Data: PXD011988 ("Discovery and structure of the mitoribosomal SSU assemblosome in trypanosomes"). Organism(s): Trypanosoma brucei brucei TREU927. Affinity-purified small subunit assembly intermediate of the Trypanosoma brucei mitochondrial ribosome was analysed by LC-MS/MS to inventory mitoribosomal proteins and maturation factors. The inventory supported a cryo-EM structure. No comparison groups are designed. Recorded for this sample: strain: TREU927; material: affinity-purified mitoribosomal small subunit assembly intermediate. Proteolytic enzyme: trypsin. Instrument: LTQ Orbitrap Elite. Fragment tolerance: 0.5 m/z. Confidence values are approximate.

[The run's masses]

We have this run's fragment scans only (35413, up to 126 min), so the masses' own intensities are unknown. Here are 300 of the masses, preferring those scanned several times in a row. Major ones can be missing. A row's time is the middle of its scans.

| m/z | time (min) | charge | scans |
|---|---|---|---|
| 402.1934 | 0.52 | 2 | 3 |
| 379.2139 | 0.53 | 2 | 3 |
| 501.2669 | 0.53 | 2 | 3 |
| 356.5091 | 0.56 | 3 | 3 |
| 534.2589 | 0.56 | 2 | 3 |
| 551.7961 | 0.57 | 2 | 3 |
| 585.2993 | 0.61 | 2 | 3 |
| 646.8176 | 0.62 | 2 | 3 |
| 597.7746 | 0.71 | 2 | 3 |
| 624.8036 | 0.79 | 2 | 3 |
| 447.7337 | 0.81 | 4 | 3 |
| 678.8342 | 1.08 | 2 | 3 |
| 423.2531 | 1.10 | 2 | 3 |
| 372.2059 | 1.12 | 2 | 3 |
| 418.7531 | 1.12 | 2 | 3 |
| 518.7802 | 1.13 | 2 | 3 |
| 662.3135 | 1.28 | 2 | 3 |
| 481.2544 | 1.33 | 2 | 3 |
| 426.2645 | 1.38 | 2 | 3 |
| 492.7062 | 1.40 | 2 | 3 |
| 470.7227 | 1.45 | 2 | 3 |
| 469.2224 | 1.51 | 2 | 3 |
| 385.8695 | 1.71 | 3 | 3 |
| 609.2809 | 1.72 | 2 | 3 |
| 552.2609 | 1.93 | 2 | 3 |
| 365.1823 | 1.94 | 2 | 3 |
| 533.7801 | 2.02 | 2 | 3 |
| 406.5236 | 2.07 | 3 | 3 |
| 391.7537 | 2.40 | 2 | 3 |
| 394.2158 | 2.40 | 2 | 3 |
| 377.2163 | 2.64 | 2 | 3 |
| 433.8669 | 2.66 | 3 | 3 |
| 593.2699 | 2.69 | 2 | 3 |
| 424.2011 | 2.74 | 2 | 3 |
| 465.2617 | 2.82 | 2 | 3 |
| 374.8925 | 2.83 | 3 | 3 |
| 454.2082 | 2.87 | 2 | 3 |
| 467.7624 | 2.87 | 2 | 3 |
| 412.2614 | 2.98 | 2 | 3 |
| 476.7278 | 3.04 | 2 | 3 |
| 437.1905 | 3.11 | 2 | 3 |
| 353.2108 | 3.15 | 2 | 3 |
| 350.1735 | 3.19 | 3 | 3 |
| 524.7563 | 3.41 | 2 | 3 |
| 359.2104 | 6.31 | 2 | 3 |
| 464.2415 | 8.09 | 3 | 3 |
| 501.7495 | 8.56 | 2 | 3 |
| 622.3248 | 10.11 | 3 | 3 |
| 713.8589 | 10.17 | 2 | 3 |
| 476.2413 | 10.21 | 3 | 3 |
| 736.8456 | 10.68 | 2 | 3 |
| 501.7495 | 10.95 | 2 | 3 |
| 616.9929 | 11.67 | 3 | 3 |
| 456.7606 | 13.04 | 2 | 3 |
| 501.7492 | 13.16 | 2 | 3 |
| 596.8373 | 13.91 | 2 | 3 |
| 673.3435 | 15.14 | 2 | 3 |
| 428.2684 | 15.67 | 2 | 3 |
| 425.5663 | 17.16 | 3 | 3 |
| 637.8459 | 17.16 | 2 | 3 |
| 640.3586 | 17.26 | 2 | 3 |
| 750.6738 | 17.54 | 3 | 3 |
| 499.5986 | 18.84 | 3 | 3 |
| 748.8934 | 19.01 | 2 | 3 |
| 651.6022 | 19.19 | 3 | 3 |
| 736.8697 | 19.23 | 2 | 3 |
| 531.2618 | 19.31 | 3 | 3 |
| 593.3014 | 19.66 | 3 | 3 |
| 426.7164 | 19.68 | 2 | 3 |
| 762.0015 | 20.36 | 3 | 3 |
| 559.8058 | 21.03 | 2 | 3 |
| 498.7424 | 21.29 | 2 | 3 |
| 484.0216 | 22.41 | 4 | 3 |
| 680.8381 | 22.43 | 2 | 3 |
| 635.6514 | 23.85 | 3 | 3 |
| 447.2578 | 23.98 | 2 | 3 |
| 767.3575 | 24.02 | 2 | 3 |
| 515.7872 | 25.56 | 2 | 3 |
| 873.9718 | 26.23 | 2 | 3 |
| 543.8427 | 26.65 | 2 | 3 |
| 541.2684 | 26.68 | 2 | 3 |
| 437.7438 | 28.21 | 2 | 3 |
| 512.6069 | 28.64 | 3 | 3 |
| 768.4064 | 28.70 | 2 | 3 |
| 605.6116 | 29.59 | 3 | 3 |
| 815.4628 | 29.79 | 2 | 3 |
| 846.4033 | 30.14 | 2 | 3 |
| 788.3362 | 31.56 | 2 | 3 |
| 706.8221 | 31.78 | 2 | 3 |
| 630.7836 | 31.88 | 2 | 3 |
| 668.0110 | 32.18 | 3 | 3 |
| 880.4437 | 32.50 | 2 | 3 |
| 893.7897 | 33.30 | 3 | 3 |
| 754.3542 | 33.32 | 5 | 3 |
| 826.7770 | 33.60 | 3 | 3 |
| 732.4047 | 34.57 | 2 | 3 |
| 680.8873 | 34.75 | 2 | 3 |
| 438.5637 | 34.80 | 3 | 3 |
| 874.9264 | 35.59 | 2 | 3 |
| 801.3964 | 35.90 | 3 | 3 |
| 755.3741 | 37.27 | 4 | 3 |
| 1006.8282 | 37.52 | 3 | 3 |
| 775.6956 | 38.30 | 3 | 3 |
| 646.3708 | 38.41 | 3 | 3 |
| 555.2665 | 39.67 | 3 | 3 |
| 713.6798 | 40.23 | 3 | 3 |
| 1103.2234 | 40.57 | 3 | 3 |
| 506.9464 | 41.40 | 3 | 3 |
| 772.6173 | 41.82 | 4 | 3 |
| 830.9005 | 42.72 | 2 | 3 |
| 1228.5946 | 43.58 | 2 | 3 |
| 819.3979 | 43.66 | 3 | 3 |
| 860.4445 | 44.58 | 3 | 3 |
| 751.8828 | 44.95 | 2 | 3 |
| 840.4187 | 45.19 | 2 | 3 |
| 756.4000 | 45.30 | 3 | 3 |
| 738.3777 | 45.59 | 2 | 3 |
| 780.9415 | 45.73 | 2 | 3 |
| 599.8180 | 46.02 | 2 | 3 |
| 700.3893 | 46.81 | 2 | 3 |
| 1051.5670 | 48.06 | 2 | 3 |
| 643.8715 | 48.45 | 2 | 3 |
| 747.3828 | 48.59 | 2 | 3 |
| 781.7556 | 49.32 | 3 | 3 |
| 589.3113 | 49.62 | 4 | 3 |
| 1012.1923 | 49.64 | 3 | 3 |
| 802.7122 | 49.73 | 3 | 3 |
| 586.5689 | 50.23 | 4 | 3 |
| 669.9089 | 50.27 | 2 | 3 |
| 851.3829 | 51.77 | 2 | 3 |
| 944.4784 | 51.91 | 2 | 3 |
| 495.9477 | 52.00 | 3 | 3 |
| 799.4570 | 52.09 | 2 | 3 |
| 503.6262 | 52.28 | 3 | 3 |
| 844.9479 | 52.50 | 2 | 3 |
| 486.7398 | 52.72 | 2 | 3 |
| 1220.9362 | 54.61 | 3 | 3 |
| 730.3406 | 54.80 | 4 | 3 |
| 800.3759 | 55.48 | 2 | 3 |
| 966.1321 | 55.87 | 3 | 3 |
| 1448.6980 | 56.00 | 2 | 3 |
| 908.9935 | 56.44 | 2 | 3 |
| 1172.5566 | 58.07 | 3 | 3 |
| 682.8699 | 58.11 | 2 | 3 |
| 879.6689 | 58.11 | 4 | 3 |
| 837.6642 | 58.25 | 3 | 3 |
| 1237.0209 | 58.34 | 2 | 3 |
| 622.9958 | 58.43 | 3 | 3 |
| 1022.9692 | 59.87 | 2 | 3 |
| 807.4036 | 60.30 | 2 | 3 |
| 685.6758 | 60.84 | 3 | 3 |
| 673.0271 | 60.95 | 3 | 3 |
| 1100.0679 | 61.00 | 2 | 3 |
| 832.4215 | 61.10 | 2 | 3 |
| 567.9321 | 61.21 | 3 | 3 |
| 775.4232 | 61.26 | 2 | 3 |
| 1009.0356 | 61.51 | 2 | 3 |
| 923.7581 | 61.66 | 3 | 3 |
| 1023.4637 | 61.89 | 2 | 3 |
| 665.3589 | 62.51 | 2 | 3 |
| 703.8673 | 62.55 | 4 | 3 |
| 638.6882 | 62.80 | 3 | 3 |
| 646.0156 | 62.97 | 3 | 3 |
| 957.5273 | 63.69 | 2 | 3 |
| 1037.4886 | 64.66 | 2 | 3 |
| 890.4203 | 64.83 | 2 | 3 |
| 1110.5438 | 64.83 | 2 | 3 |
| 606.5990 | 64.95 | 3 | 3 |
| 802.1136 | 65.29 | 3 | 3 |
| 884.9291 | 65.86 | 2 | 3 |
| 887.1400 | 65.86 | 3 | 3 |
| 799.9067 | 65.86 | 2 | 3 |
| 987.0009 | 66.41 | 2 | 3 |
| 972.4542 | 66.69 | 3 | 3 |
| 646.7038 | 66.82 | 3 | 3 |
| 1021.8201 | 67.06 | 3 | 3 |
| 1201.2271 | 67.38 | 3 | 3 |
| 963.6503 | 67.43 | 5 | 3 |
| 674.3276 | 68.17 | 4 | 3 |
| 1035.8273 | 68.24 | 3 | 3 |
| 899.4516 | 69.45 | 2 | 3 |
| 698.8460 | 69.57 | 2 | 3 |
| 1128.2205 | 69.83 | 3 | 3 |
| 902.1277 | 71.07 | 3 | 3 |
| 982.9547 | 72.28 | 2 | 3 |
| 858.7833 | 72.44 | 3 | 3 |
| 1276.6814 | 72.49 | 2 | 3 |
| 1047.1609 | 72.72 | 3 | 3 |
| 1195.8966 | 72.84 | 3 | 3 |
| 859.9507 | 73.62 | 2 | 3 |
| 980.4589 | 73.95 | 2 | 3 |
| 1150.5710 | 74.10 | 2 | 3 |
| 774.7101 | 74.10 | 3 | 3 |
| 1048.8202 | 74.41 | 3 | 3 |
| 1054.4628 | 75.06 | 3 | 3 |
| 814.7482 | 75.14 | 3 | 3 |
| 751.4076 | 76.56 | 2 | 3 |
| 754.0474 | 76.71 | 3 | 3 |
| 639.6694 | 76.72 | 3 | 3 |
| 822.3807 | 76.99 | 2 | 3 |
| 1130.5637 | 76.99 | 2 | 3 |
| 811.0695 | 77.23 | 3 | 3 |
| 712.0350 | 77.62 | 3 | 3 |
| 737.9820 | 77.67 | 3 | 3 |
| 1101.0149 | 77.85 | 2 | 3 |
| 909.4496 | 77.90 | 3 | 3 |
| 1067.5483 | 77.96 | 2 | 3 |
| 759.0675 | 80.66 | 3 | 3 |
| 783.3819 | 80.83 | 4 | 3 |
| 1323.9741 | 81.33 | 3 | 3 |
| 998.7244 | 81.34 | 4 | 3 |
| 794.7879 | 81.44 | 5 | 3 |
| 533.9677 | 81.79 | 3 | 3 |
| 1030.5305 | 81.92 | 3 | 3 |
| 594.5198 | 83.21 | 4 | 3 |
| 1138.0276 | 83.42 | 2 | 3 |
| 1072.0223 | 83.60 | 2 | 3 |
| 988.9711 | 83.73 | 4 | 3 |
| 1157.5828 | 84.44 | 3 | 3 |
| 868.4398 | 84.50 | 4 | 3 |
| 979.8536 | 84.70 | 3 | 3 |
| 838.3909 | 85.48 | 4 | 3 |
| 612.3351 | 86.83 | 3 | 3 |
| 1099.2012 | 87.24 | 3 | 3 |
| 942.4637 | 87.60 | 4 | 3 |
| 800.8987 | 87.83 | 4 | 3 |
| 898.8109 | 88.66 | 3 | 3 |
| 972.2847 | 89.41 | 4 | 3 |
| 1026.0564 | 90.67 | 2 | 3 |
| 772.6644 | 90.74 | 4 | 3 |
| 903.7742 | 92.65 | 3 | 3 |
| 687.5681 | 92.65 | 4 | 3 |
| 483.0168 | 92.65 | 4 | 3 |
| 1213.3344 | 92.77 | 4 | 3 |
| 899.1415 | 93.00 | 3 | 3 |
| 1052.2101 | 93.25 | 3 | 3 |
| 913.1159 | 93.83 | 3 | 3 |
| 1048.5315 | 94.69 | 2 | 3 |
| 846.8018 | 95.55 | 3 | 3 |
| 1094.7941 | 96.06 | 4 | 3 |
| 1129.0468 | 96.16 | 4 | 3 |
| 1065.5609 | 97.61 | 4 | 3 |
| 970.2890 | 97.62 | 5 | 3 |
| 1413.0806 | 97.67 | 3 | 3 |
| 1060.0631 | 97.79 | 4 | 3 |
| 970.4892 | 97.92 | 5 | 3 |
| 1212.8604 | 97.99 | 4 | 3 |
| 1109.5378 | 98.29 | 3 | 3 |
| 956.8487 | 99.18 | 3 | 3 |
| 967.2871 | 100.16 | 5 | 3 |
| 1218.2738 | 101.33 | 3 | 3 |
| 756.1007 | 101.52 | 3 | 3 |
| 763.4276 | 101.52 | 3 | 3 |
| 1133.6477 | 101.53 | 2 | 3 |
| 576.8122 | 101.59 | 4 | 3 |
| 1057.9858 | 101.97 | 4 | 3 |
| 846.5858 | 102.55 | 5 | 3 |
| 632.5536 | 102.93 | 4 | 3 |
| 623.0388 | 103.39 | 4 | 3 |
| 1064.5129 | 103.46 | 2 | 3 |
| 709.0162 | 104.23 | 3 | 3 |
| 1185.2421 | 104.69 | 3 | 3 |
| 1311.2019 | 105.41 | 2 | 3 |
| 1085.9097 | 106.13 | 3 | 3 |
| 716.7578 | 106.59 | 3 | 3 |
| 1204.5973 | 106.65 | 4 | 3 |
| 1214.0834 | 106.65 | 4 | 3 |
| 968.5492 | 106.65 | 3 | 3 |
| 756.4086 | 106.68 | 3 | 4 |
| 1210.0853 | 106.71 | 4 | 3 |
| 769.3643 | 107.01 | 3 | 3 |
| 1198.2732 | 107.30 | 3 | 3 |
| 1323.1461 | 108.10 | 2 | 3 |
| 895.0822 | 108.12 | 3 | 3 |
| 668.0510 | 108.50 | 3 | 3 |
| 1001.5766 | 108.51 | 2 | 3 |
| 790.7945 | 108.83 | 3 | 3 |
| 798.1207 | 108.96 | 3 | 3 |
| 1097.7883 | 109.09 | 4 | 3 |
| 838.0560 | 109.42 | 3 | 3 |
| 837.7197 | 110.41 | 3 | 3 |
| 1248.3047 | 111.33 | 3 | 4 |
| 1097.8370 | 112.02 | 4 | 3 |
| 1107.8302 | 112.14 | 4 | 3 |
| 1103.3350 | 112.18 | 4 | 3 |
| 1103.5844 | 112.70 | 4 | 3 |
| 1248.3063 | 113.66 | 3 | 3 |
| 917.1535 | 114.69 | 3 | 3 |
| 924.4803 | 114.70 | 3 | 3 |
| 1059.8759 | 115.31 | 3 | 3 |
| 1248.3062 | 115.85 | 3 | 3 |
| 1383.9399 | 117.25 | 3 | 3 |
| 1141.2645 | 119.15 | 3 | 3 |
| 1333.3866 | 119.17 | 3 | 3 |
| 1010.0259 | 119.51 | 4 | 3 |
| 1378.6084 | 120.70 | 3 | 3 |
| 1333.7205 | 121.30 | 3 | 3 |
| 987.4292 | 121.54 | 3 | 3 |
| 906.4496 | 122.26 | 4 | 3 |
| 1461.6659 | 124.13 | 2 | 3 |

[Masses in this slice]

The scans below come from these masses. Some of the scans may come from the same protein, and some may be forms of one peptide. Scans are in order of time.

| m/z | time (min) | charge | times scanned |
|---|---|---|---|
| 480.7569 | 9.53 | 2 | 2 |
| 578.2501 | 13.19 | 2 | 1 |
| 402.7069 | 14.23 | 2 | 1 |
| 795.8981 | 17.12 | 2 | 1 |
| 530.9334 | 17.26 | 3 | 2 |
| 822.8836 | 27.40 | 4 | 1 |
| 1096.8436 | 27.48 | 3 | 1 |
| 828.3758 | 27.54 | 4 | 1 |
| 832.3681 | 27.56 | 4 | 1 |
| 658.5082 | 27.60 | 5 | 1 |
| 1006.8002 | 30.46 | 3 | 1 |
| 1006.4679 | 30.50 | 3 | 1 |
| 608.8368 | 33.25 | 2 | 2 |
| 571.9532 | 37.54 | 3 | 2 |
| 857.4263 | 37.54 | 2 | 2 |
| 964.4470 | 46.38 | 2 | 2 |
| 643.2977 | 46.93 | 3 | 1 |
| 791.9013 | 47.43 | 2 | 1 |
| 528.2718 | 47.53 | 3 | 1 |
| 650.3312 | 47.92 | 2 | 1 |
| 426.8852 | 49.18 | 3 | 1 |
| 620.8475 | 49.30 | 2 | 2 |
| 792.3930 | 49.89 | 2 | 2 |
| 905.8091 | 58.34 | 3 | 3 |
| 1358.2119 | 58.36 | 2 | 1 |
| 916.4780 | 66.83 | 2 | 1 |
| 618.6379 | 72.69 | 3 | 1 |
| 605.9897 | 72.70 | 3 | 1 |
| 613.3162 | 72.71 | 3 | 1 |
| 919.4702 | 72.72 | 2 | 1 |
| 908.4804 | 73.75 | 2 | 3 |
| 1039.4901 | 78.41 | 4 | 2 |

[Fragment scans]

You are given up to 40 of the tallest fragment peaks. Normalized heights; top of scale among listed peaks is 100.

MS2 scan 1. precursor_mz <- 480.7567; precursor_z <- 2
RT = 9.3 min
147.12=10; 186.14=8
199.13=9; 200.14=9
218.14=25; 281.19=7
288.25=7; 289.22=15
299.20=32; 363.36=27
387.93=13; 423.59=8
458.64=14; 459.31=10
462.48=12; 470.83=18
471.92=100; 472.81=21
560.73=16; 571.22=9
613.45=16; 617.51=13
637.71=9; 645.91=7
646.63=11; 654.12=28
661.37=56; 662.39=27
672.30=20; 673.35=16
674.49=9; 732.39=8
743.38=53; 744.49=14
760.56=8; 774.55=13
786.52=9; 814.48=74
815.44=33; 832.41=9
Best candidate: RMPWTAAK
Confidence: high, 99%
Peak labels:
ion	m/z
y1	147.12
y2-H2O	200.14
y2	218.14
b2	288.25
y3	289.22
parent-H2O 2+	471.92
b4	571.22
b5	672.30
y6	673.35
b6	743.38
b6 iso1	744.49
b7	814.48
b7 iso1	815.44

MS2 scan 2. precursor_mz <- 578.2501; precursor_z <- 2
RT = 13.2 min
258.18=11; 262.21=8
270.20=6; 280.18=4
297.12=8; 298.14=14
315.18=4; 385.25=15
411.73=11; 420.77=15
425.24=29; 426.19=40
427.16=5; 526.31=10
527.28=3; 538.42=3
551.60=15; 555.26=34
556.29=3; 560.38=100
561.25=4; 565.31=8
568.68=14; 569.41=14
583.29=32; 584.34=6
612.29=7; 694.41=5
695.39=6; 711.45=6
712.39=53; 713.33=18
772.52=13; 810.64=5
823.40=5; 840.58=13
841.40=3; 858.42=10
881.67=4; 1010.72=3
Best candidate: EWQEGTYDK
Confidence: high, 99%
Peak labels:
ion	m/z
y2	262.21
b2-H2O	298.14
y7-H2O 2+	411.73
y7 2+	420.77
y3	425.24
b3-H2O	426.19
y4	526.31
y4 iso1	527.28
b4-H2O	555.26
y5-H2O	565.31
parent-H2O 2+	569.41
y5	583.29
y5 iso1	584.34
b5-H2O	612.29
y6-H2O	694.41
y6-NH3	695.39
y6	712.39
y7-NH3	823.40
y7	840.58
y7 iso1	841.40

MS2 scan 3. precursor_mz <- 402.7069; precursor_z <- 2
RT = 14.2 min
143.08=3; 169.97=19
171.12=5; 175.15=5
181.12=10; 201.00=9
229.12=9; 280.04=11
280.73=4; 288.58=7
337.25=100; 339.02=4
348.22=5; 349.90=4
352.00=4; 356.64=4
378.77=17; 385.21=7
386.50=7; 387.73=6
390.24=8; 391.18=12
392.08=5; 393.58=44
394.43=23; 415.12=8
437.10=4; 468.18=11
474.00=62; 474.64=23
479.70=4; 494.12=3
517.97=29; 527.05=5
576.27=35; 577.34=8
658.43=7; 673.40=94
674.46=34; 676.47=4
Relative to scan 1, the neutral mass is about 156.10 Da lighter. The peaks in common include that scan's y6. Moved by the same mass: scan 1's b4 to 415.12 (b3 here), b7 to 658.43 (b6 here).
Best candidate: MPWTAAK
Confidence: fairly high, 90%
Peak labels:
ion	m/z
a2 or y2-NH3	201.00
b2	229.12
y6 2+	337.25
y4	390.24
parent-H2O 2+	393.58
b3	415.12
y5	576.27
y5 iso1	577.34
b6	658.43
y6	673.40
y6 iso1	674.46

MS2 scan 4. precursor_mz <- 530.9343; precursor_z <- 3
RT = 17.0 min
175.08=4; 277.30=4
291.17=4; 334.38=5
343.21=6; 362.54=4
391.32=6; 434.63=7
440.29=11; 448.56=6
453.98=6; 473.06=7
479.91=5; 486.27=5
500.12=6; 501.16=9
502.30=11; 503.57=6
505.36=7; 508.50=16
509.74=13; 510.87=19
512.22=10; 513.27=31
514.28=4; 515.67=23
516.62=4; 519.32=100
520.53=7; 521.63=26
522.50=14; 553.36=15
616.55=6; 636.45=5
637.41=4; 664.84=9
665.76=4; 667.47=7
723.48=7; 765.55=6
Best candidate: RADPLNGGSSMTLGSK
Confidence: high, 99%
Peak labels:
ion	m/z
b5 2+	277.30
y3	291.17
b6 2+	334.38
b3	343.21
b8 2+	391.32
b4	440.29
y5	505.36
y11-H2O 2+	510.87
y11 2+	519.32
b5	553.36
y6	636.45
b6	667.47
y7	723.48

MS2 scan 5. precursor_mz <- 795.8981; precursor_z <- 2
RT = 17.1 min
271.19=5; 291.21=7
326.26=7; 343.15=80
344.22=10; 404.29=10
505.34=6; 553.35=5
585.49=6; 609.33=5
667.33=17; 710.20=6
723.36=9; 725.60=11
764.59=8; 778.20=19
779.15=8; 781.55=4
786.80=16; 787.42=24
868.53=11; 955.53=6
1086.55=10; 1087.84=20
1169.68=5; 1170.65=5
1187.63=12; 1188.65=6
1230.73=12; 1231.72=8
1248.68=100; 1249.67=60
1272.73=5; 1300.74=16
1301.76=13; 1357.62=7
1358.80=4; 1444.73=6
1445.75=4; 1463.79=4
Same neutral mass as scan 4, at another charge and at about the same time. The peaks in common include that scan's b3, b5, b6, y3, y5 and y7.
Best candidate: RADPLNGGSSMTLGSK
Confidence: high, 99%
Peak labels:
ion	m/z
y3	291.21
b3-NH3	326.26
b3	343.15
y4	404.29
y5	505.34
b5	553.35
b6	667.33
y7	723.36
b8	781.55
parent-H2O 2+	786.80
b9	868.53
b10	955.53
b11	1086.55
b12-H2O	1169.68
b12	1187.63
b12 iso1	1188.65
y13-H2O	1230.73
y13-H2O iso1	1231.72
y13	1248.68
y13 iso1	1249.67
a13	1272.73
b13	1300.74
b13 iso1	1301.76
b14	1357.62
b14 iso1	1358.80
b15	1444.73
b15 iso1	1445.75

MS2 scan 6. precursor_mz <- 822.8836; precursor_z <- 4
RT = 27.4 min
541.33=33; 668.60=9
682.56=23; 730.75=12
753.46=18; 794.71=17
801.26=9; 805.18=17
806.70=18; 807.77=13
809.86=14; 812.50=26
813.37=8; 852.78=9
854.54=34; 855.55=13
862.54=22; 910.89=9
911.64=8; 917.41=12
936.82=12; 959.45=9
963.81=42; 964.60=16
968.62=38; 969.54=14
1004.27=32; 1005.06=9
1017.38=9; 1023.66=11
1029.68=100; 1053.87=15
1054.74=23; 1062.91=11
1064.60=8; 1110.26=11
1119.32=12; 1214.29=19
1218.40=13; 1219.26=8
Best candidate: DRGVLPDTPTETADVDKDPTTSDGSVHYDGK
Confidence: fairly high, 90%
Peak labels:
ion	m/z
b5	541.33
y13 2+	682.56
b7	753.46
b8	854.54
b8 iso1	855.55
y8	862.54
b27 3+	936.82
y9-H2O or y18-H2O 2+	959.45
b18 2+	963.81
y18 2+	968.62
y19 2+	1004.27
y20 2+	1054.74
b20 2+	1062.91
y10	1064.60
y21 2+	1119.32
b23 2+	1214.29
y23 2+	1218.40

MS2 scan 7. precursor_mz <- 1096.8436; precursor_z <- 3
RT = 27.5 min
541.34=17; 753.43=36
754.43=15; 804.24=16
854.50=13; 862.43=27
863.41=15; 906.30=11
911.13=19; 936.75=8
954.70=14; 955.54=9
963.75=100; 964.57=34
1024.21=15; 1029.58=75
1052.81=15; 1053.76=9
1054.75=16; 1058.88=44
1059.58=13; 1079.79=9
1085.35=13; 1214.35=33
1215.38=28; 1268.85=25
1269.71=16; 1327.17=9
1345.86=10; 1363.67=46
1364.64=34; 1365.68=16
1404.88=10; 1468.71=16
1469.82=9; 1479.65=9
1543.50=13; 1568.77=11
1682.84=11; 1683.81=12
Same neutral mass as scan 6, at another charge and at about the same time. The peaks in common include scan 6's b5, b7, b8, b18 2+, b23 2+, b27 3+, y8 and y20 2+.
Best candidate: DRGVLPDTPTETADVDKDPTTSDGSVHYDGK
Confidence: fairly high, 90%
Peak labels:
ion	m/z
b5	541.34
b7	753.43
b7 iso1	754.43
y15 2+	804.24
b8	854.50
y8	862.43
y8 iso1	863.41
b17 2+	906.30
y17 2+	911.13
b27 3+	936.75
b18-H2O 2+ or y27 3+	954.70
b18 2+	963.75
b29 3+	1029.58
y20 2+	1054.75
y30 3+	1058.88
b23 2+	1214.35
y24 2+	1268.85
y13	1363.67
y13 iso1	1364.64
b14	1468.71
b14 iso1	1469.82
b29 2+	1543.50
b16	1682.84
b16 iso1	1683.81

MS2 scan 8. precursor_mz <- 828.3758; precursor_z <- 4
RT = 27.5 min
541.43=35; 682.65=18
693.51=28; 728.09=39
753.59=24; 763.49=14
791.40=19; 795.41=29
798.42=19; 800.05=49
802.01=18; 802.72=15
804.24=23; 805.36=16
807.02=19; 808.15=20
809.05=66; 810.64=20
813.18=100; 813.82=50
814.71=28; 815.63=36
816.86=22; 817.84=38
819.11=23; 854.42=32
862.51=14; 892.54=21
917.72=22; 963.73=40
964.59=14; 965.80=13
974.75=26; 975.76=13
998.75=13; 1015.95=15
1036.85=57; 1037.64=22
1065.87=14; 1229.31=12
Best candidate: DRGVLPDTPTETADVDKDPTTSDGSVHYDGK, carrying a sodium ion in place of a proton (+21.982 Da) at an undetermined site
Confidence: low, 40%
Peak labels:
ion	m/z
b5	541.43
y13 2+ or b19 3+	682.65
b7	753.59
y15 2+	804.24
b8	854.42
y8	862.51
b18 2+	974.75
b29 3+	1036.85
y20 2+ or y30 3+	1065.87
y23 2+	1229.31

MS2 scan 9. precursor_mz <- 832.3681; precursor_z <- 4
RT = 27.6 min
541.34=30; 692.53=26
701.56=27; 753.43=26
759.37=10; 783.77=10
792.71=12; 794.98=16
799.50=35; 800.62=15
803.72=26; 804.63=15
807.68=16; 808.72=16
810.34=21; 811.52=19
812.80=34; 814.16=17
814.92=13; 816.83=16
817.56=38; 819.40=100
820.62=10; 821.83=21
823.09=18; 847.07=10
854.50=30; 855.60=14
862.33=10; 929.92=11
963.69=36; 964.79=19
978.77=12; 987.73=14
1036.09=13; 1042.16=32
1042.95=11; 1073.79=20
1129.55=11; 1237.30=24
Best candidate: DRGVLPDTPTETADVDKDPTTSDGSVHYDGK with a calcium ion in place of two protons (+37.947 Da) (unlocalised)
Confidence: low, 40%
Peak labels:
ion	m/z
b5	541.34
y13 2+	701.56
b7	753.43
y15 2+	823.09
b8	854.50
b8 iso1	855.60
y8	862.33
y17 2+	929.92
b18 2+	963.69
y18 2+	987.73
b29 3+	1042.16
y20 2+	1073.79
y23 2+	1237.30

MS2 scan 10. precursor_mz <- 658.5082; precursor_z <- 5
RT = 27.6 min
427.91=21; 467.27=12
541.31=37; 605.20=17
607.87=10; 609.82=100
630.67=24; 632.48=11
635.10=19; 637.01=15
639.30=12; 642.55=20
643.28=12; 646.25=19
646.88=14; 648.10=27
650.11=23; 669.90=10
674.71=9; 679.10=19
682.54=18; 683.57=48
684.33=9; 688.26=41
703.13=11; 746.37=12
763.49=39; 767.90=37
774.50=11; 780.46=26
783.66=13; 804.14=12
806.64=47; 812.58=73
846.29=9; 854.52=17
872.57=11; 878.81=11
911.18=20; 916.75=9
Same neutral mass as scan 6, at another charge and at about the same time. Recurring here: scan 6's b5, b8 and y13 2+.
Best candidate: DRGVLPDTPTETADVDKDPTTSDGSVHYDGK
Confidence: fairly high, 90%
Peak labels:
ion	m/z
b8 2+	427.91
b5	541.31
y13 2+	682.54
y15 2+	804.14
y23 3+	812.58
b8	854.52
y17 2+	911.18

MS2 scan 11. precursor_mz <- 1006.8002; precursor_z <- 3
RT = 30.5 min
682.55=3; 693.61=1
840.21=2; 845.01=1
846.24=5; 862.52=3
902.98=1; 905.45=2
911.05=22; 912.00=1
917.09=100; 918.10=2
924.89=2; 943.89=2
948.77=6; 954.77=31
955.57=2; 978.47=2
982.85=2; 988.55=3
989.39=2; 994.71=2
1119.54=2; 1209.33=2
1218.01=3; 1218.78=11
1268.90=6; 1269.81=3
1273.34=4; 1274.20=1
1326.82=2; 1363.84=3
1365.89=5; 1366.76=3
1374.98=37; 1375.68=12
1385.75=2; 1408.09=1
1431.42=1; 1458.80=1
Best candidate: GVLPDTPTETADVDKDPTTSDGSVHYDGK via the M+1 peak
Confidence: fairly high, 90%
Peak labels:
ion	m/z
y13 2+	682.55
y8	862.52
y17 2+	911.05
y26 3+	917.09
y27 3+	954.77
y23 2+	1218.01
y13	1363.84
y26 2+	1374.98

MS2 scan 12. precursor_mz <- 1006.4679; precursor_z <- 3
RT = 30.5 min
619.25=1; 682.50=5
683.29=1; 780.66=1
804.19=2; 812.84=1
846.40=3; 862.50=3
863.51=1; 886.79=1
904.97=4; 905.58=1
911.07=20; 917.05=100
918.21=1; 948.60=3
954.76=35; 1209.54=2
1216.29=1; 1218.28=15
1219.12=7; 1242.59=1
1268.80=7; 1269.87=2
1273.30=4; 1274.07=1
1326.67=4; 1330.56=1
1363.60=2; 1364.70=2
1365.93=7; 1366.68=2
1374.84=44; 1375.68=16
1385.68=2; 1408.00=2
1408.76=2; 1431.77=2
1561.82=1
Compared with scan 6, this peptide measures about 271.12 Da lighter. The peaks in common include that scan's y8, y13 2+ and y23 2+.
Best candidate: GVLPDTPTETADVDKDPTTSDGSVHYDGK
Confidence: fairly high, 90%
Peak labels:
ion	m/z
y13 2+	682.50
y8	862.50
y8 iso1	863.51
y17 2+	911.07
y26 3+	917.05
y27 3+	954.76
y23 2+	1218.28
y13	1363.60
y13 iso1	1364.70
y26 2+	1374.84

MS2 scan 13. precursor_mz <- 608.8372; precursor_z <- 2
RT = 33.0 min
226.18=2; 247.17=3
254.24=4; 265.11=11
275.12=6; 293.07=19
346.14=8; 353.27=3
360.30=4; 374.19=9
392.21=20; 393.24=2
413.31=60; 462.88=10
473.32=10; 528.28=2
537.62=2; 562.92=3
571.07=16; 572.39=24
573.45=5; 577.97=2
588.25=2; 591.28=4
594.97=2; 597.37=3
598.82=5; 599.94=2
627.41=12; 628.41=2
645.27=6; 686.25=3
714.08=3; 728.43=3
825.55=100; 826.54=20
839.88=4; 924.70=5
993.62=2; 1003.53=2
Best candidate: EYVPGVVLNAR
Confidence: high, 99%
Peak labels:
ion	m/z
a2	265.11
b2-H2O	275.12
b2	293.07
y3	360.30
b3-H2O	374.19
b3	392.21
b3 iso1	393.24
y8 2+	413.31
y9 2+	462.88
y4	473.32
b5-H2O	528.28
y5	572.39
y5 iso1	573.45
b6-H2O	627.41
b6-H2O iso1	628.41
b6	645.27
y7	728.43
y8	825.55
y8 iso1	826.54
y9	924.70

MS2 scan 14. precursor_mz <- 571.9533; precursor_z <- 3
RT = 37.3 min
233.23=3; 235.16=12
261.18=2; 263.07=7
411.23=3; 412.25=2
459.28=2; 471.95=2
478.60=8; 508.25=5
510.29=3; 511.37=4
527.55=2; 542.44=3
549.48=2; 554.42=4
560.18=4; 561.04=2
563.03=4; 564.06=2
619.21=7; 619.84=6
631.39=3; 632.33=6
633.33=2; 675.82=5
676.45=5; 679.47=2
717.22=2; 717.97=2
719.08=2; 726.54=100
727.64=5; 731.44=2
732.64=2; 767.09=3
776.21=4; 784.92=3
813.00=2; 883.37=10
Best candidate: YVTLSAIDFDRDGNK
Confidence: fairly high, 90%
Peak labels:
ion	m/z
a2	235.16
y2	261.18
b2	263.07
b4-H2O	459.28
y12 2+	675.82
y13 2+	726.54

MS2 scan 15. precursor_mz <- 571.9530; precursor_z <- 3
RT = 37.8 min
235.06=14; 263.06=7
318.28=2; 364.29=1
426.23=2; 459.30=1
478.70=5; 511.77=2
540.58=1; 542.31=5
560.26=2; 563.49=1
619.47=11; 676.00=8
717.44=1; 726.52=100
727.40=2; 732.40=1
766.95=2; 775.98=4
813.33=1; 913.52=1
The same precursor as scan 14. Recurring here: scan 14's b2, y12 2+ and y13 2+.
Best candidate: YVTLSAIDFDRDGNK
Confidence: high, 99%
Peak labels:
ion	m/z
a2	235.06
b2	263.06
y11 2+	619.47
y12 2+	676.00
y13 2+	726.52
y14-H2O 2+	766.95

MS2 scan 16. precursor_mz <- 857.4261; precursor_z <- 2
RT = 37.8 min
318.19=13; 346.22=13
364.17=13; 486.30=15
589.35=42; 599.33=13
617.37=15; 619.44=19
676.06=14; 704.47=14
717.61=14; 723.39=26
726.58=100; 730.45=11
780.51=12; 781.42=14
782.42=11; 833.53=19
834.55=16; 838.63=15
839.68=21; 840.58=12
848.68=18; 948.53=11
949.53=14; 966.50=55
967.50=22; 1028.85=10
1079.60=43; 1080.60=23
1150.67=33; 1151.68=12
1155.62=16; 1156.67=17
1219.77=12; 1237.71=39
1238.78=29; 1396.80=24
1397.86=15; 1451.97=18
Same neutral mass as scan 15, in a different charge state and at about the same time. Recurring here: scan 15's y11 2+, y12 2+ and y13 2+.
Best candidate: YVTLSAIDFDRDGNK
Confidence: high, 99%
Peak labels:
ion	m/z
y3	318.19
b3-H2O	346.22
b3	364.17
y5	589.35
b6-H2O	617.37
y11 2+	619.44
y12 2+	676.06
y6	704.47
y13-H2O 2+	717.61
y13 2+	726.58
b7-H2O	730.45
y7-H2O	833.53
parent-H2O 2+	848.68
y8-H2O	948.53
y8-NH3	949.53
y8	966.50
y8 iso1	967.50
y9	1079.60
y9 iso1	1080.60
y10	1150.67
y10 iso1	1151.68
y11-H2O	1219.77
y11	1237.71
y11 iso1	1238.78
b12	1396.80
b12 iso1	1397.86
y13	1451.97

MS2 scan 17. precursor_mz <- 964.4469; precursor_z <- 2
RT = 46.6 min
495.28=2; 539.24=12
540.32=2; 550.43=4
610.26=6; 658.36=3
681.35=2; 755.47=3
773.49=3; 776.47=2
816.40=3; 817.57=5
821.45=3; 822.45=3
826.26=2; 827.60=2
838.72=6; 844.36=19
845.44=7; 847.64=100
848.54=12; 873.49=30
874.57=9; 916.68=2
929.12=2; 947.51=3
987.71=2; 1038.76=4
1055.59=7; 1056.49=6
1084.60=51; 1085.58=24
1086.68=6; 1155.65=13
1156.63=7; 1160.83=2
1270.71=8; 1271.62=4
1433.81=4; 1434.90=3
Best candidate: AYPYYDAPNPPEFVER
Confidence: high, 99%
Peak labels:
ion	m/z
b4	495.28
y4	550.43
b5	658.36
b6-H2O	755.47
b6	773.49
y6	776.47
a7	816.40
b7	844.36
b7 iso1	845.44
y14 2+	847.64
y7	873.49
y7 iso1	874.57
y15 2+	929.12
y8	987.71
b9	1055.59
b9 iso1	1056.49
y9	1084.60
y9 iso1	1085.58
y10	1155.65
y10 iso1	1156.63
y11	1270.71
y11 iso1	1271.62
y12	1433.81
y12 iso1	1434.90

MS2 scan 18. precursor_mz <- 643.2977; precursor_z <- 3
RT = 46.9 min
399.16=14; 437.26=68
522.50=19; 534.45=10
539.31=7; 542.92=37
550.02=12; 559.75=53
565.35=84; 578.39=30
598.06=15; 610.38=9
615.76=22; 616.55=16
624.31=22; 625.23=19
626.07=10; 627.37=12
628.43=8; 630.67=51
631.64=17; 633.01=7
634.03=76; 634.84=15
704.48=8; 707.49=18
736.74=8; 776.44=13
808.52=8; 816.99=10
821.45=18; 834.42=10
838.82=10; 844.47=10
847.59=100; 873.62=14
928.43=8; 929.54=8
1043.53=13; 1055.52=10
The same neutral mass as scan 17, in a different charge state and at about the same time. The peaks in common include scan 17's b7, b9, y6, y7 and y14 2+.
Best candidate: AYPYYDAPNPPEFVER
Confidence: fairly high, 90%
Peak labels:
ion	m/z
y7 2+	437.26
y9 2+	542.92
y10 2+	578.39
y6	776.44
b7	844.47
y14 2+	847.59
y7	873.62
b9	1055.52

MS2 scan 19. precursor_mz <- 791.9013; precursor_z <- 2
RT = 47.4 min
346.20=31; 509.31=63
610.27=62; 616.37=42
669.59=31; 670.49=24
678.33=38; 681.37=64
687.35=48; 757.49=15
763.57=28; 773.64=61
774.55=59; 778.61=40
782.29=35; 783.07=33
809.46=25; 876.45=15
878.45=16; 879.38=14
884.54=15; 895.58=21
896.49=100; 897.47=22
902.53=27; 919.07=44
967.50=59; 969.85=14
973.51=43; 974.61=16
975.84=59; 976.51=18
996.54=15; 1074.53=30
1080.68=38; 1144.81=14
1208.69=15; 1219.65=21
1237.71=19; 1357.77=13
Best candidate: NIFQLASQATYNGR
Confidence: high, 99%
Peak labels:
ion	m/z
y3	346.20
y4	509.31
y5	610.27
b5	616.37
y12 2+	678.33
y6	681.37
b6	687.35
b7-NH3	757.49
y7	809.46
y8-H2O	878.45
b8-H2O	884.54
y8	896.49
y8 iso1	897.47
b8	902.53
y9	967.50
b9	973.51
b9 iso1	974.61
b10	1074.53
y10	1080.68
y11	1208.69
b11-H2O	1219.65
b11	1237.71

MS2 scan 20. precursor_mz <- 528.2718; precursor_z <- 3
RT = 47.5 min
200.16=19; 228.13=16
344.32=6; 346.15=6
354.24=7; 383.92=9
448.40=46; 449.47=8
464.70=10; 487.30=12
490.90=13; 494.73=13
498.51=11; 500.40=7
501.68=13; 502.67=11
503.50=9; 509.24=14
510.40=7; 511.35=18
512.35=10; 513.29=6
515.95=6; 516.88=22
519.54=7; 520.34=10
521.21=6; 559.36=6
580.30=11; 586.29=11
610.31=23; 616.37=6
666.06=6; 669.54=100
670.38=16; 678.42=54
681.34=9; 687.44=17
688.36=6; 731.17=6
The same neutral mass as scan 19, at another charge and at about the same time. The peaks in common include that scan's b5, b6, y3, y4, y5, y6 and y12 2+.
Best candidate: NIFQLASQATYNGR
Confidence: high, 99%
Peak labels:
ion	m/z
a2	200.16
b2	228.13
y3	346.15
y8 2+	448.40
b9 2+	487.30
y4	509.24
y5	610.31
b5	616.37
y12-H2O 2+	669.54
y12 2+	678.42
y6	681.34
b6	687.44
b6 iso1	688.36

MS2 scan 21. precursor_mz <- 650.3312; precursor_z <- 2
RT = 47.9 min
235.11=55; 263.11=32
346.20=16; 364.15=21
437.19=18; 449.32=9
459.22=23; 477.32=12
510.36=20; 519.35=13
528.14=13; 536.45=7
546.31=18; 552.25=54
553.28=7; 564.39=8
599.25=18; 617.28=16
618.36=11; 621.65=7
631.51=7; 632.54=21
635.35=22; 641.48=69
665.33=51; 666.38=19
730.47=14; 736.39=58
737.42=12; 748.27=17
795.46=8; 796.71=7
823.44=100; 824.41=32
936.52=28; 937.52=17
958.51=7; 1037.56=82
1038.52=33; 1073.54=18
Relative to scan 16, the neutral mass is about 414.19 Da lighter. Shared peaks include scan 16's b3. Moved by the same mass: scan 16's y8 to 552.25 (y4 here), y9 to 665.33 (y5 here), y10 to 736.39 (y6 here), y11 to 823.44 (y7 here), y13 to 1037.56 (y9 here).
Best candidate: YVTLSAIDFDR
Confidence: high, 99%
Peak labels:
ion	m/z
a2	235.11
b2	263.11
b3-H2O	346.20
b3	364.15
y3	437.19
a4	449.32
b4-H2O	459.22
b4	477.32
y9-H2O 2+	510.36
y9 2+	519.35
a5	536.45
b5-H2O	546.31
y4	552.25
y4 iso1	553.28
b5	564.39
b6-H2O	617.28
b6	635.35
parent-H2O 2+	641.48
y5	665.33
y5 iso1	666.38
b7-H2O	730.47
y6	736.39
y6 iso1	737.42
y7	823.44
y7 iso1	824.41
y8	936.52
y8 iso1	937.52
y9	1037.56
y9 iso1	1038.52

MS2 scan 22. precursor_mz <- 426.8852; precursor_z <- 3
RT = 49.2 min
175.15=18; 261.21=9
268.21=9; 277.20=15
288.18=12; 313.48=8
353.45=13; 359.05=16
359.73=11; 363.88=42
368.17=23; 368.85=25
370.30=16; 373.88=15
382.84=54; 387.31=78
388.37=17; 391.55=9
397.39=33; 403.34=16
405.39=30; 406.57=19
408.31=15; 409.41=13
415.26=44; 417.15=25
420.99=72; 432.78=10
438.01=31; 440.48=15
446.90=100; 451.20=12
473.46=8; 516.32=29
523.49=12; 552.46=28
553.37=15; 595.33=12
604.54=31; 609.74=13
Best candidate: ASQLDPLEVLR plus a potassium ion in place of a proton (+37.956 Da), site not determined
Confidence: fairly high, 90%
Peak labels:
ion	m/z
y1	175.15
b5 2+	277.20
y2	288.18
y6 2+	363.88
y3-NH3	370.30
y3	387.31
y3 iso1	388.37
parent-H2O 3+	420.99
b8-H2O 2+	438.01
y7 2+	440.48
b8 2+	446.90
y4	516.32
y10 2+	604.54

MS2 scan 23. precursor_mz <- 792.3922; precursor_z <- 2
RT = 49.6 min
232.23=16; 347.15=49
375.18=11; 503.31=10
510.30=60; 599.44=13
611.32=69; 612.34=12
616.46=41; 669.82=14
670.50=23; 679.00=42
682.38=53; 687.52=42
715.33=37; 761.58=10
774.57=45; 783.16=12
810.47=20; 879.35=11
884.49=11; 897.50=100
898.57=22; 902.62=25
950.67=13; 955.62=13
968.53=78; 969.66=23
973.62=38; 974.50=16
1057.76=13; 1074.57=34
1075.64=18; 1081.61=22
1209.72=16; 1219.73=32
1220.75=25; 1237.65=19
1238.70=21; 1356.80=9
Relative to scan 19, this peptide measures about 0.98 Da heavier. Shared peaks include that scan's b5, b6, b8, b9, b10 and b11.
Best candidate: NIFQLASQATYN[Deamidated]GR
Confidence: fairly high, 95%
Peak labels:
ion	m/z
y2	232.23
y3 or a3	347.15
b3	375.18
b4	503.31
y4	510.30
b5-NH3	599.44
y5	611.32
y5 iso1	612.34
b5	616.46
b6-NH3	670.50
y12 2+	679.00
y6	682.38
b6	687.52
b7	774.57
y7	810.47
b8-H2O	884.49
y8	897.50
y8 iso1	898.57
b8	902.62
b9-H2O	955.62
y9	968.53
y9 iso1	969.66
b9	973.62
b9 iso1	974.50
b10	1074.57
b10 iso1	1075.64
y10	1081.61
y11	1209.72
b11-H2O	1219.73
b11-H2O iso1	1220.75
b11	1237.65
y12	1356.80

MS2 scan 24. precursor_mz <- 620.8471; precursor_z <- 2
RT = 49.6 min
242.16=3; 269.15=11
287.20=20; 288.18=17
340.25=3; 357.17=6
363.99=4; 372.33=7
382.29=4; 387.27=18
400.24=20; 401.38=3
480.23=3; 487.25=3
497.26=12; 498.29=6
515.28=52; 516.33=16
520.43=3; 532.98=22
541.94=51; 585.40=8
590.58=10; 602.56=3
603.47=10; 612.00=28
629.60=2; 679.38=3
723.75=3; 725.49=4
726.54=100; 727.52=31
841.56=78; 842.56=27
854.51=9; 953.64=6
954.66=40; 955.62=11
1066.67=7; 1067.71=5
Relative to scan 22, this peptide measures about 37.95 Da lighter. Recurring here: scan 22's y3, y4 and y6 2+. Shifted by that mass, divided by the ion's charge: that scan's y10 2+ to 585.40.
Best candidate: ASQLDPLEVLR
Confidence: high, 99%
Peak labels:
ion	m/z
b3-H2O	269.15
b3	287.20
y6 2+	363.99
a4	372.33
b4-H2O	382.29
y3	387.27
b4	400.24
b4 iso1	401.38
a5	487.25
b5-H2O	497.26
b5	515.28
y4	516.33
y9-H2O 2+	532.98
y9 2+	541.94
y10 2+	585.40
parent-H2O 2+	612.00
y5	629.60
b7	725.49
y6	726.54
y6 iso1	727.52
y7	841.56
y7 iso1	842.56
b8	854.51
b9	953.64
y8	954.66
y8 iso1	955.62
b10	1066.67
b10 iso1	1067.71

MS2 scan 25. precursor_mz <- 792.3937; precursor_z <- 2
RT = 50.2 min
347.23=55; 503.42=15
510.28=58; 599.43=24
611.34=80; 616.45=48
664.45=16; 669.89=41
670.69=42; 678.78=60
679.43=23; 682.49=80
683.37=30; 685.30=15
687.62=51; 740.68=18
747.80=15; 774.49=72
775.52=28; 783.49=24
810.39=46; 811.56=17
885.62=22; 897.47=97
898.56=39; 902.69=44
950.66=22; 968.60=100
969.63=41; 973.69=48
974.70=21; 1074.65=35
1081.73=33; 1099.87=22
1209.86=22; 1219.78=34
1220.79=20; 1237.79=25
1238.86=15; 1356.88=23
Same precursor as scan 23. Shared peaks include that scan's y5, y6, y7, y8, y9, y10, y11 and y12.
Best candidate: NIFQLASQATYN[Deamidated]GR
Confidence: fairly high, 85%
Peak labels:
ion	m/z
y3 or a3	347.23
b4	503.42
y4	510.28
b5-NH3	599.43
y5	611.34
b5	616.45
y6-H2O	664.45
y6	682.49
y6 iso1	683.37
b6	687.62
b7	774.49
b7 iso1	775.52
parent-H2O 2+	783.49
y7	810.39
y7 iso1	811.56
b8-NH3	885.62
y8	897.47
y8 iso1	898.56
b8	902.69
y9-H2O	950.66
y9	968.60
y9 iso1	969.63
b9	973.69
b9 iso1	974.70
b10	1074.65
y10	1081.73
y11	1209.86
b11-H2O	1219.78
b11	1237.79
b11 iso1	1238.86
y12	1356.88

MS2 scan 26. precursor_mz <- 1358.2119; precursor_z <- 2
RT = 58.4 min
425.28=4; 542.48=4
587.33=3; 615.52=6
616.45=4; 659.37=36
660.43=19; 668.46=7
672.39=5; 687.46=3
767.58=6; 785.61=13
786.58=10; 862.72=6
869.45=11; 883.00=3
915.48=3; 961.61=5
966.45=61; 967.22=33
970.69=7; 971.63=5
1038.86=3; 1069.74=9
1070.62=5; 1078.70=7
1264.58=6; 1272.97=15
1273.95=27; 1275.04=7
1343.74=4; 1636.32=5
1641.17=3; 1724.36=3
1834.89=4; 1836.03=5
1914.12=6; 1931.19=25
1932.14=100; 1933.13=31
Best candidate: AVPFTGIVPPPPSIGTDVPVDPHSYR
Confidence: fairly high, 90%
Peak labels:
ion	m/z
y3	425.28
y5	659.37
y5 iso1	660.43
b7-H2O	668.46
b8-H2O	767.58
b8	785.61
b10-H2O	961.61
y18 2+	966.45
y8	970.69
y9	1069.74
y9 iso1	1070.62
y18	1931.19

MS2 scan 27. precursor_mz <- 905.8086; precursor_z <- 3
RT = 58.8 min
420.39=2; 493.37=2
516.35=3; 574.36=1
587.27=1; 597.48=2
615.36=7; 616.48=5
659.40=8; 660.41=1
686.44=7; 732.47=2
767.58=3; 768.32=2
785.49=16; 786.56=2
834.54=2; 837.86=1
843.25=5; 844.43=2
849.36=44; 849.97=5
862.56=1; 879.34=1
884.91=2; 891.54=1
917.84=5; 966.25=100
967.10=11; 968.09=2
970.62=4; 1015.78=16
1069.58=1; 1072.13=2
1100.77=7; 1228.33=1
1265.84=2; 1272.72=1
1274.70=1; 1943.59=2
Same neutral mass as scan 26, in a different charge state and at about the same time. The peaks in common include scan 26's b8, y5, y8, y9 and y18 2+.
Best candidate: AVPFTGIVPPPPSIGTDVPVDPHSYR
Confidence: fairly high, 90%
Peak labels:
ion	m/z
b5	516.35
y5	659.40
y5 iso1	660.41
b7	686.44
b8-H2O	767.58
b8	785.49
b8 iso1	786.56
y24 3+	849.36
y17 2+	917.84
y18 2+	966.25
y8	970.62
y19 2+	1015.78
y9	1069.58
y21 2+	1100.77

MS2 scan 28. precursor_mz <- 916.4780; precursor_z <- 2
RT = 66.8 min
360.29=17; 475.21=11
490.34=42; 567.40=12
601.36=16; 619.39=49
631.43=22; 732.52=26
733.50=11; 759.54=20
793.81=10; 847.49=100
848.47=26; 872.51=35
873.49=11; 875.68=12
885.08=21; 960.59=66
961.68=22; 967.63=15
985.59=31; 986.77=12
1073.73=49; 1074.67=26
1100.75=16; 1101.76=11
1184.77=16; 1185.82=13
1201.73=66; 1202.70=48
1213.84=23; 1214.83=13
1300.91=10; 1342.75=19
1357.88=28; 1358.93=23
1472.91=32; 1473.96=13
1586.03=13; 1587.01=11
Best candidate: M[Oxidation]VLDGVQLLDIESIDR
Confidence: high, 99%
Peak labels:
ion	m/z
b3	360.29
b4	475.21
y4	490.34
y5-H2O or y10 2+	601.36
y5	619.39
b6	631.43
y6	732.52
y6 iso1	733.50
b7	759.54
y14 2+	793.81
y7	847.49
y7 iso1	848.47
b8	872.51
b8 iso1	873.49
y8	960.59
y8 iso1	961.68
b9-H2O	967.63
b9	985.59
b9 iso1	986.77
y9	1073.73
y9 iso1	1074.67
b10	1100.75
b10 iso1	1101.76
y10-NH3	1184.77
y10-NH3 iso1	1185.82
y10	1201.73
y10 iso1	1202.70
b11	1213.84
b11 iso1	1214.83
y11	1300.91
b12	1342.75
y12	1357.88
y12 iso1	1358.93
y13	1472.91
y13 iso1	1473.96
y14	1586.03
y14 iso1	1587.01

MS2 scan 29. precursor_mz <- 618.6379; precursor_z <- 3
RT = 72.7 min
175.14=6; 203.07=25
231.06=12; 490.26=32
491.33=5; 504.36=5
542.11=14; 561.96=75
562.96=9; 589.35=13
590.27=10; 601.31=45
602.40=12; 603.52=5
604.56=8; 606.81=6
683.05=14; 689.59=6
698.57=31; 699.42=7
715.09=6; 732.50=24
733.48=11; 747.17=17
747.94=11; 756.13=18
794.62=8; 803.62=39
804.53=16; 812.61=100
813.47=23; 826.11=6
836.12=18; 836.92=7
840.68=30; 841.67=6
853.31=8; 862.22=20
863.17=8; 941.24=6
Best candidate: MVLDGVQLLDIESIDR plus a calcium ion in place of two protons (+37.947 Da), site not determined
Confidence: low, 40%
Peak labels:
ion	m/z
y1	175.14
a2	203.07
b2	231.06
y4	490.26
y4 iso1	491.33
b10 2+	561.96
y5-H2O	601.31
y5-H2O iso1	602.40
b12 2+	683.05
y12 2+	698.57
y6	732.50
y6 iso1	733.48
y13 2+	756.13
y14-H2O 2+	803.62
y14 2+	812.61
b15 2+	840.68
y15 2+	862.22

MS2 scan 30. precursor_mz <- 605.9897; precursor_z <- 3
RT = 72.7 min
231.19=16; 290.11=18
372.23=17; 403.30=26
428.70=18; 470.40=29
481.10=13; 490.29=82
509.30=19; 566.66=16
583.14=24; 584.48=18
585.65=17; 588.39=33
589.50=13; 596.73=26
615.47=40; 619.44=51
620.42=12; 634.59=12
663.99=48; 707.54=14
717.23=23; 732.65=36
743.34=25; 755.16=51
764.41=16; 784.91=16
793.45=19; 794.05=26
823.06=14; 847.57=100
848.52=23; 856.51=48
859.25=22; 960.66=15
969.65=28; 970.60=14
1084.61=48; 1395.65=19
Relative to scan 28, the neutral mass is about 15.99 Da lighter. Recurring here: scan 28's y4, y5, y6, y7, y8 and y14 2+. Moved by the same mass: scan 28's b6 to 615.47, b7 to 743.34, b8 to 856.51, b9 to 969.65, b10 to 1084.61.
Best candidate: MVLDGVQLLDIESIDR
Confidence: high, 99%
Peak labels:
ion	m/z
b2	231.19
y2	290.11
b7 2+	372.23
y3	403.30
b8 2+	428.70
y8 2+	481.10
y4	490.29
b6	615.47
y5	619.44
y5 iso1	620.42
b12 2+	663.99
b13 2+	707.54
y6	732.65
b7	743.34
b14-H2O 2+	755.16
b14 2+	764.41
y14 2+	793.45
y7	847.57
y7 iso1	848.52
b8	856.51
y8	960.66
b9	969.65
b9 iso1	970.60
b10	1084.61

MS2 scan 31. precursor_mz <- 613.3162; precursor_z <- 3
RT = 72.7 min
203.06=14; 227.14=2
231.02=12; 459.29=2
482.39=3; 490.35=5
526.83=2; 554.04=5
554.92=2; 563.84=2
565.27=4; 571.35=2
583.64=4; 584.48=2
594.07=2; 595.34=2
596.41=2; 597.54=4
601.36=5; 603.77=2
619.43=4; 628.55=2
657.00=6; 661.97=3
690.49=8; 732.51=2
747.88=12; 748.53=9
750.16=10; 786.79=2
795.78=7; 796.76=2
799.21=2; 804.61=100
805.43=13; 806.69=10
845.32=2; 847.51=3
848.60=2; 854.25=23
Best candidate: none found

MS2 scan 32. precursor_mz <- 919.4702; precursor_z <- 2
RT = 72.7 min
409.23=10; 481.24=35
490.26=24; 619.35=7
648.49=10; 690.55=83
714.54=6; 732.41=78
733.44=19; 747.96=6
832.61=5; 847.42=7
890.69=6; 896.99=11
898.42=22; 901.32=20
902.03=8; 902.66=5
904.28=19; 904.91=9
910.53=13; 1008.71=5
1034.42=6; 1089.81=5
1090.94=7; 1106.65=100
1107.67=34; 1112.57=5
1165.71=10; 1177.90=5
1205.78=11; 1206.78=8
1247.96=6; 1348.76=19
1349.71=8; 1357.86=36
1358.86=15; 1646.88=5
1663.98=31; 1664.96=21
Best candidate: MVLDGVQLLDIESIDR + a sodium ion in place of a proton (+21.982 Da) (site open)
Confidence: low, 40%
Peak labels:
ion	m/z
b4	481.24
y4	490.26
y6-H2O	714.54
y6	732.41
y6 iso1	733.44
y13 2+	747.96
y7	847.42
parent-H2O 2+	910.53
b10-NH3	1089.81
b10	1106.65
b10 iso1	1107.67
b12	1348.76
b12 iso1	1349.71
y12	1357.86
y12 iso1	1358.86
b15-NH3	1646.88
b15	1663.98
b15 iso1	1664.96

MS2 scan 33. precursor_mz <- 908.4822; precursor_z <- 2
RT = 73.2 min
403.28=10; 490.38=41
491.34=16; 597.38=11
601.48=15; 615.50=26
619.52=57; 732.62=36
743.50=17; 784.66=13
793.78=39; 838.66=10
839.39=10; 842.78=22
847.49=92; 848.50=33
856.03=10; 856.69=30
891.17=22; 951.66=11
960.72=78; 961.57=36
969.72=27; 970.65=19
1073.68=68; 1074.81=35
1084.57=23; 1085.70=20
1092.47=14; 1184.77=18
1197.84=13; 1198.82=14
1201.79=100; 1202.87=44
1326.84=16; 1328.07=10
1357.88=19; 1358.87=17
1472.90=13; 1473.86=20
Same neutral mass as scan 30, at another charge and at about the same time. The peaks in common include that scan's b10, y3, y4, y5, y6, y7, y8 and y14 2+.
Best candidate: MVLDGVQLLDIESIDR
Confidence: high, 99%
Peak labels:
ion	m/z
y3	403.28
y4	490.38
y4 iso1	491.34
b6-H2O	597.38
y5-H2O or y10 2+	601.48
b6	615.50
y5	619.52
y6	732.62
b7	743.50
y14-H2O 2+	784.66
y14 2+	793.78
b8-H2O	838.66
y7	847.49
y7 iso1	848.50
b8	856.69
b9-H2O	951.66
y8	960.72
y8 iso1	961.57
b9	969.72
b9 iso1	970.65
y9	1073.68
y9 iso1	1074.81
b10	1084.57
y10-NH3	1184.77
b11	1197.84
y10	1201.79
y10 iso1	1202.87
b12	1326.84
y12	1357.88
y12 iso1	1358.87
y13	1472.90

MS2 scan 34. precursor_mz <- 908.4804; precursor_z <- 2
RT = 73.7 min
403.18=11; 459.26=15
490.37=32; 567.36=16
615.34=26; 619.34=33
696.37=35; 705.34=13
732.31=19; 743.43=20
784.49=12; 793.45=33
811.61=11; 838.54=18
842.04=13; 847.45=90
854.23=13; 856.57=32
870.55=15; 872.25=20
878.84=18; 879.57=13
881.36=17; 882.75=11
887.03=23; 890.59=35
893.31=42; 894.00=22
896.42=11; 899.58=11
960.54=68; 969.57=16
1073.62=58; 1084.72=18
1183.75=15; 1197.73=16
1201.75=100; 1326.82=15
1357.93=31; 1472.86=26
Same neutral mass as scan 30, at another charge. Shared peaks include scan 30's b10, y3, y4, y5, y6, y7, y8 and y14 2+.
Best candidate: MVLDGVQLLDIESIDR
Confidence: high, 99%
Peak labels:
ion	m/z
y3	403.18
b4	459.26
y4	490.37
b6	615.34
y5	619.34
y6	732.31
b7	743.43
y14-H2O 2+	784.49
y14 2+	793.45
b8-H2O	838.54
y7	847.45
b8	856.57
parent-H2O 2+	899.58
y8	960.54
b9	969.57
y9	1073.62
b10	1084.72
y10-H2O	1183.75
b11	1197.73
y10	1201.75
b12	1326.82
y12	1357.93
y13	1472.86

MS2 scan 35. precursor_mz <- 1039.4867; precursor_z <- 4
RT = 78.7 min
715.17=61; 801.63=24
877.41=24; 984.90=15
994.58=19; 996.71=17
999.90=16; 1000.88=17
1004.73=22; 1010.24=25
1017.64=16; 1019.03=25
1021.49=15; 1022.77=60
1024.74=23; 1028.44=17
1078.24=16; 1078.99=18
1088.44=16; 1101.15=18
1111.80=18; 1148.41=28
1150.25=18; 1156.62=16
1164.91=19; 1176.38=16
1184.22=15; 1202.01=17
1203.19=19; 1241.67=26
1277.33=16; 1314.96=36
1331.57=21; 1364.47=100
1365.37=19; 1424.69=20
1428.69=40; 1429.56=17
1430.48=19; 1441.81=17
Best candidate: GTAYGYITFHGETTTRPVQVDFADVPGWYMDFVEER
Confidence: fairly high, 90%
Peak labels:
ion	m/z
y11 2+	715.17
y25 3+	996.71
y8	1088.44
b21 2+	1148.41
b24 2+	1314.96
y10	1331.57
b25 2+	1364.47
y11	1428.69
y11 iso1	1429.56

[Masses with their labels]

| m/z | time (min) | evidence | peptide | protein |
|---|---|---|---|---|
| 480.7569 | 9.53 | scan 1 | RMPWTAAK | Tb08.5H5.370 |
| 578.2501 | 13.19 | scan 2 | EWQEGTYDK | Tb08.5H5.370 |
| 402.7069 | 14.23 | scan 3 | MPWTAAK | Tb08.5H5.370 |
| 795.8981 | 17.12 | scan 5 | RADPLNGGSSMTLGSK | Tb08.5H5.370 |
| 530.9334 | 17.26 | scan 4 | RADPLNGGSSMTLGSK | Tb08.5H5.370 |
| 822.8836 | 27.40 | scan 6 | DRGVLPDTPTETADVDKDPTTSDGSVHYDGK | Tb08.5H5.370 |
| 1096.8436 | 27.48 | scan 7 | DRGVLPDTPTETADVDKDPTTSDGSVHYDGK | Tb08.5H5.370 |
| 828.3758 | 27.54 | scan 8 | DRGVLPDTPTETADVDKDPTTSDGSVHYDGK plus a sodium ion in place of a proton (+21.982 Da), site not determined (only a guess) | Tb08.5H5.370, if the peptide is right |
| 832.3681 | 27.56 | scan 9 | DRGVLPDTPTETADVDKDPTTSDGSVHYDGK plus a calcium ion in place of two protons (+37.947 Da), site not determined (only a guess) | Tb08.5H5.370, if the peptide is right |
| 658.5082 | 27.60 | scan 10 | DRGVLPDTPTETADVDKDPTTSDGSVHYDGK | Tb08.5H5.370 |
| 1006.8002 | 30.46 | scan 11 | GVLPDTPTETADVDKDPTTSDGSVHYDGK via the M+1 peak | Tb08.5H5.370 |
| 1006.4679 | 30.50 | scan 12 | GVLPDTPTETADVDKDPTTSDGSVHYDGK | Tb08.5H5.370 |
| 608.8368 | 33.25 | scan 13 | EYVPGVVLNAR | Tb08.5H5.370 |
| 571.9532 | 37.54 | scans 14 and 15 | YVTLSAIDFDRDGNK | Tb08.5H5.370 |
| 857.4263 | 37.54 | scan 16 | YVTLSAIDFDRDGNK | Tb08.5H5.370 |
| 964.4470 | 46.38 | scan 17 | AYPYYDAPNPPEFVER | Tb08.5H5.370 |
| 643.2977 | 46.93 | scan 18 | AYPYYDAPNPPEFVER | Tb08.5H5.370 |
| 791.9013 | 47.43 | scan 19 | NIFQLASQATYNGR | Tb08.5H5.370 |
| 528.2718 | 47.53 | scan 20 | NIFQLASQATYNGR | Tb08.5H5.370 |
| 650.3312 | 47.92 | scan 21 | YVTLSAIDFDR | Tb08.5H5.370 |
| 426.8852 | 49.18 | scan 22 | ASQLDPLEVLR, carrying a potassium ion in place of a proton (+37.956 Da) at an undetermined site | Tb08.5H5.370 |
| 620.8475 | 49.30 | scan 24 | ASQLDPLEVLR | Tb08.5H5.370 |
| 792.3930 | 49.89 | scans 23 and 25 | NIFQLASQATYN[Deamidated]GR | Tb08.5H5.370 |
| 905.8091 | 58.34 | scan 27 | AVPFTGIVPPPPSIGTDVPVDPHSYR | Tb08.5H5.370 |
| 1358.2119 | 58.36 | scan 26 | AVPFTGIVPPPPSIGTDVPVDPHSYR | Tb08.5H5.370 |
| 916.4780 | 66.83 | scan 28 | M[Oxidation]VLDGVQLLDIESIDR | Tb08.5H5.370 |
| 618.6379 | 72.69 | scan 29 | MVLDGVQLLDIESIDR and a calcium ion in place of two protons (+37.947 Da), position not fixed by the fragments (only a guess) | Tb08.5H5.370, if the peptide is right |
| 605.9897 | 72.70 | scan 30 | MVLDGVQLLDIESIDR | Tb08.5H5.370 |
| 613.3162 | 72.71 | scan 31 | unassigned | - |
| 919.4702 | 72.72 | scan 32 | MVLDGVQLLDIESIDR, carrying a sodium ion in place of a proton (+21.982 Da) at an undetermined site (only a guess) | Tb08.5H5.370, if the peptide is right |
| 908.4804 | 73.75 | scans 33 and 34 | MVLDGVQLLDIESIDR | Tb08.5H5.370 |
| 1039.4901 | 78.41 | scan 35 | GTAYGYITFHGETTTRPVQVDFADVPGWYMDFVEER | Tb08.5H5.370 |

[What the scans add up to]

- Scans 1, 2, 3, 4, 5, 6, 7, 10, 11, 12, 13, 14, 15, 16, 17, 18, 19, 20, 21, 22, 23, 24, 25, 26, 27, 28, 30, 33, 34 and 35: 15 peptides of Uncharacterized protein (Tb08.5H5.370, Q57UK0). These scans cover residues 10-25, 37-55, 58-84, 99-112, 120-205, 208-223 and 227-257 of its 257 residues. Scans 8, 9, 29 and 32 may belong here too.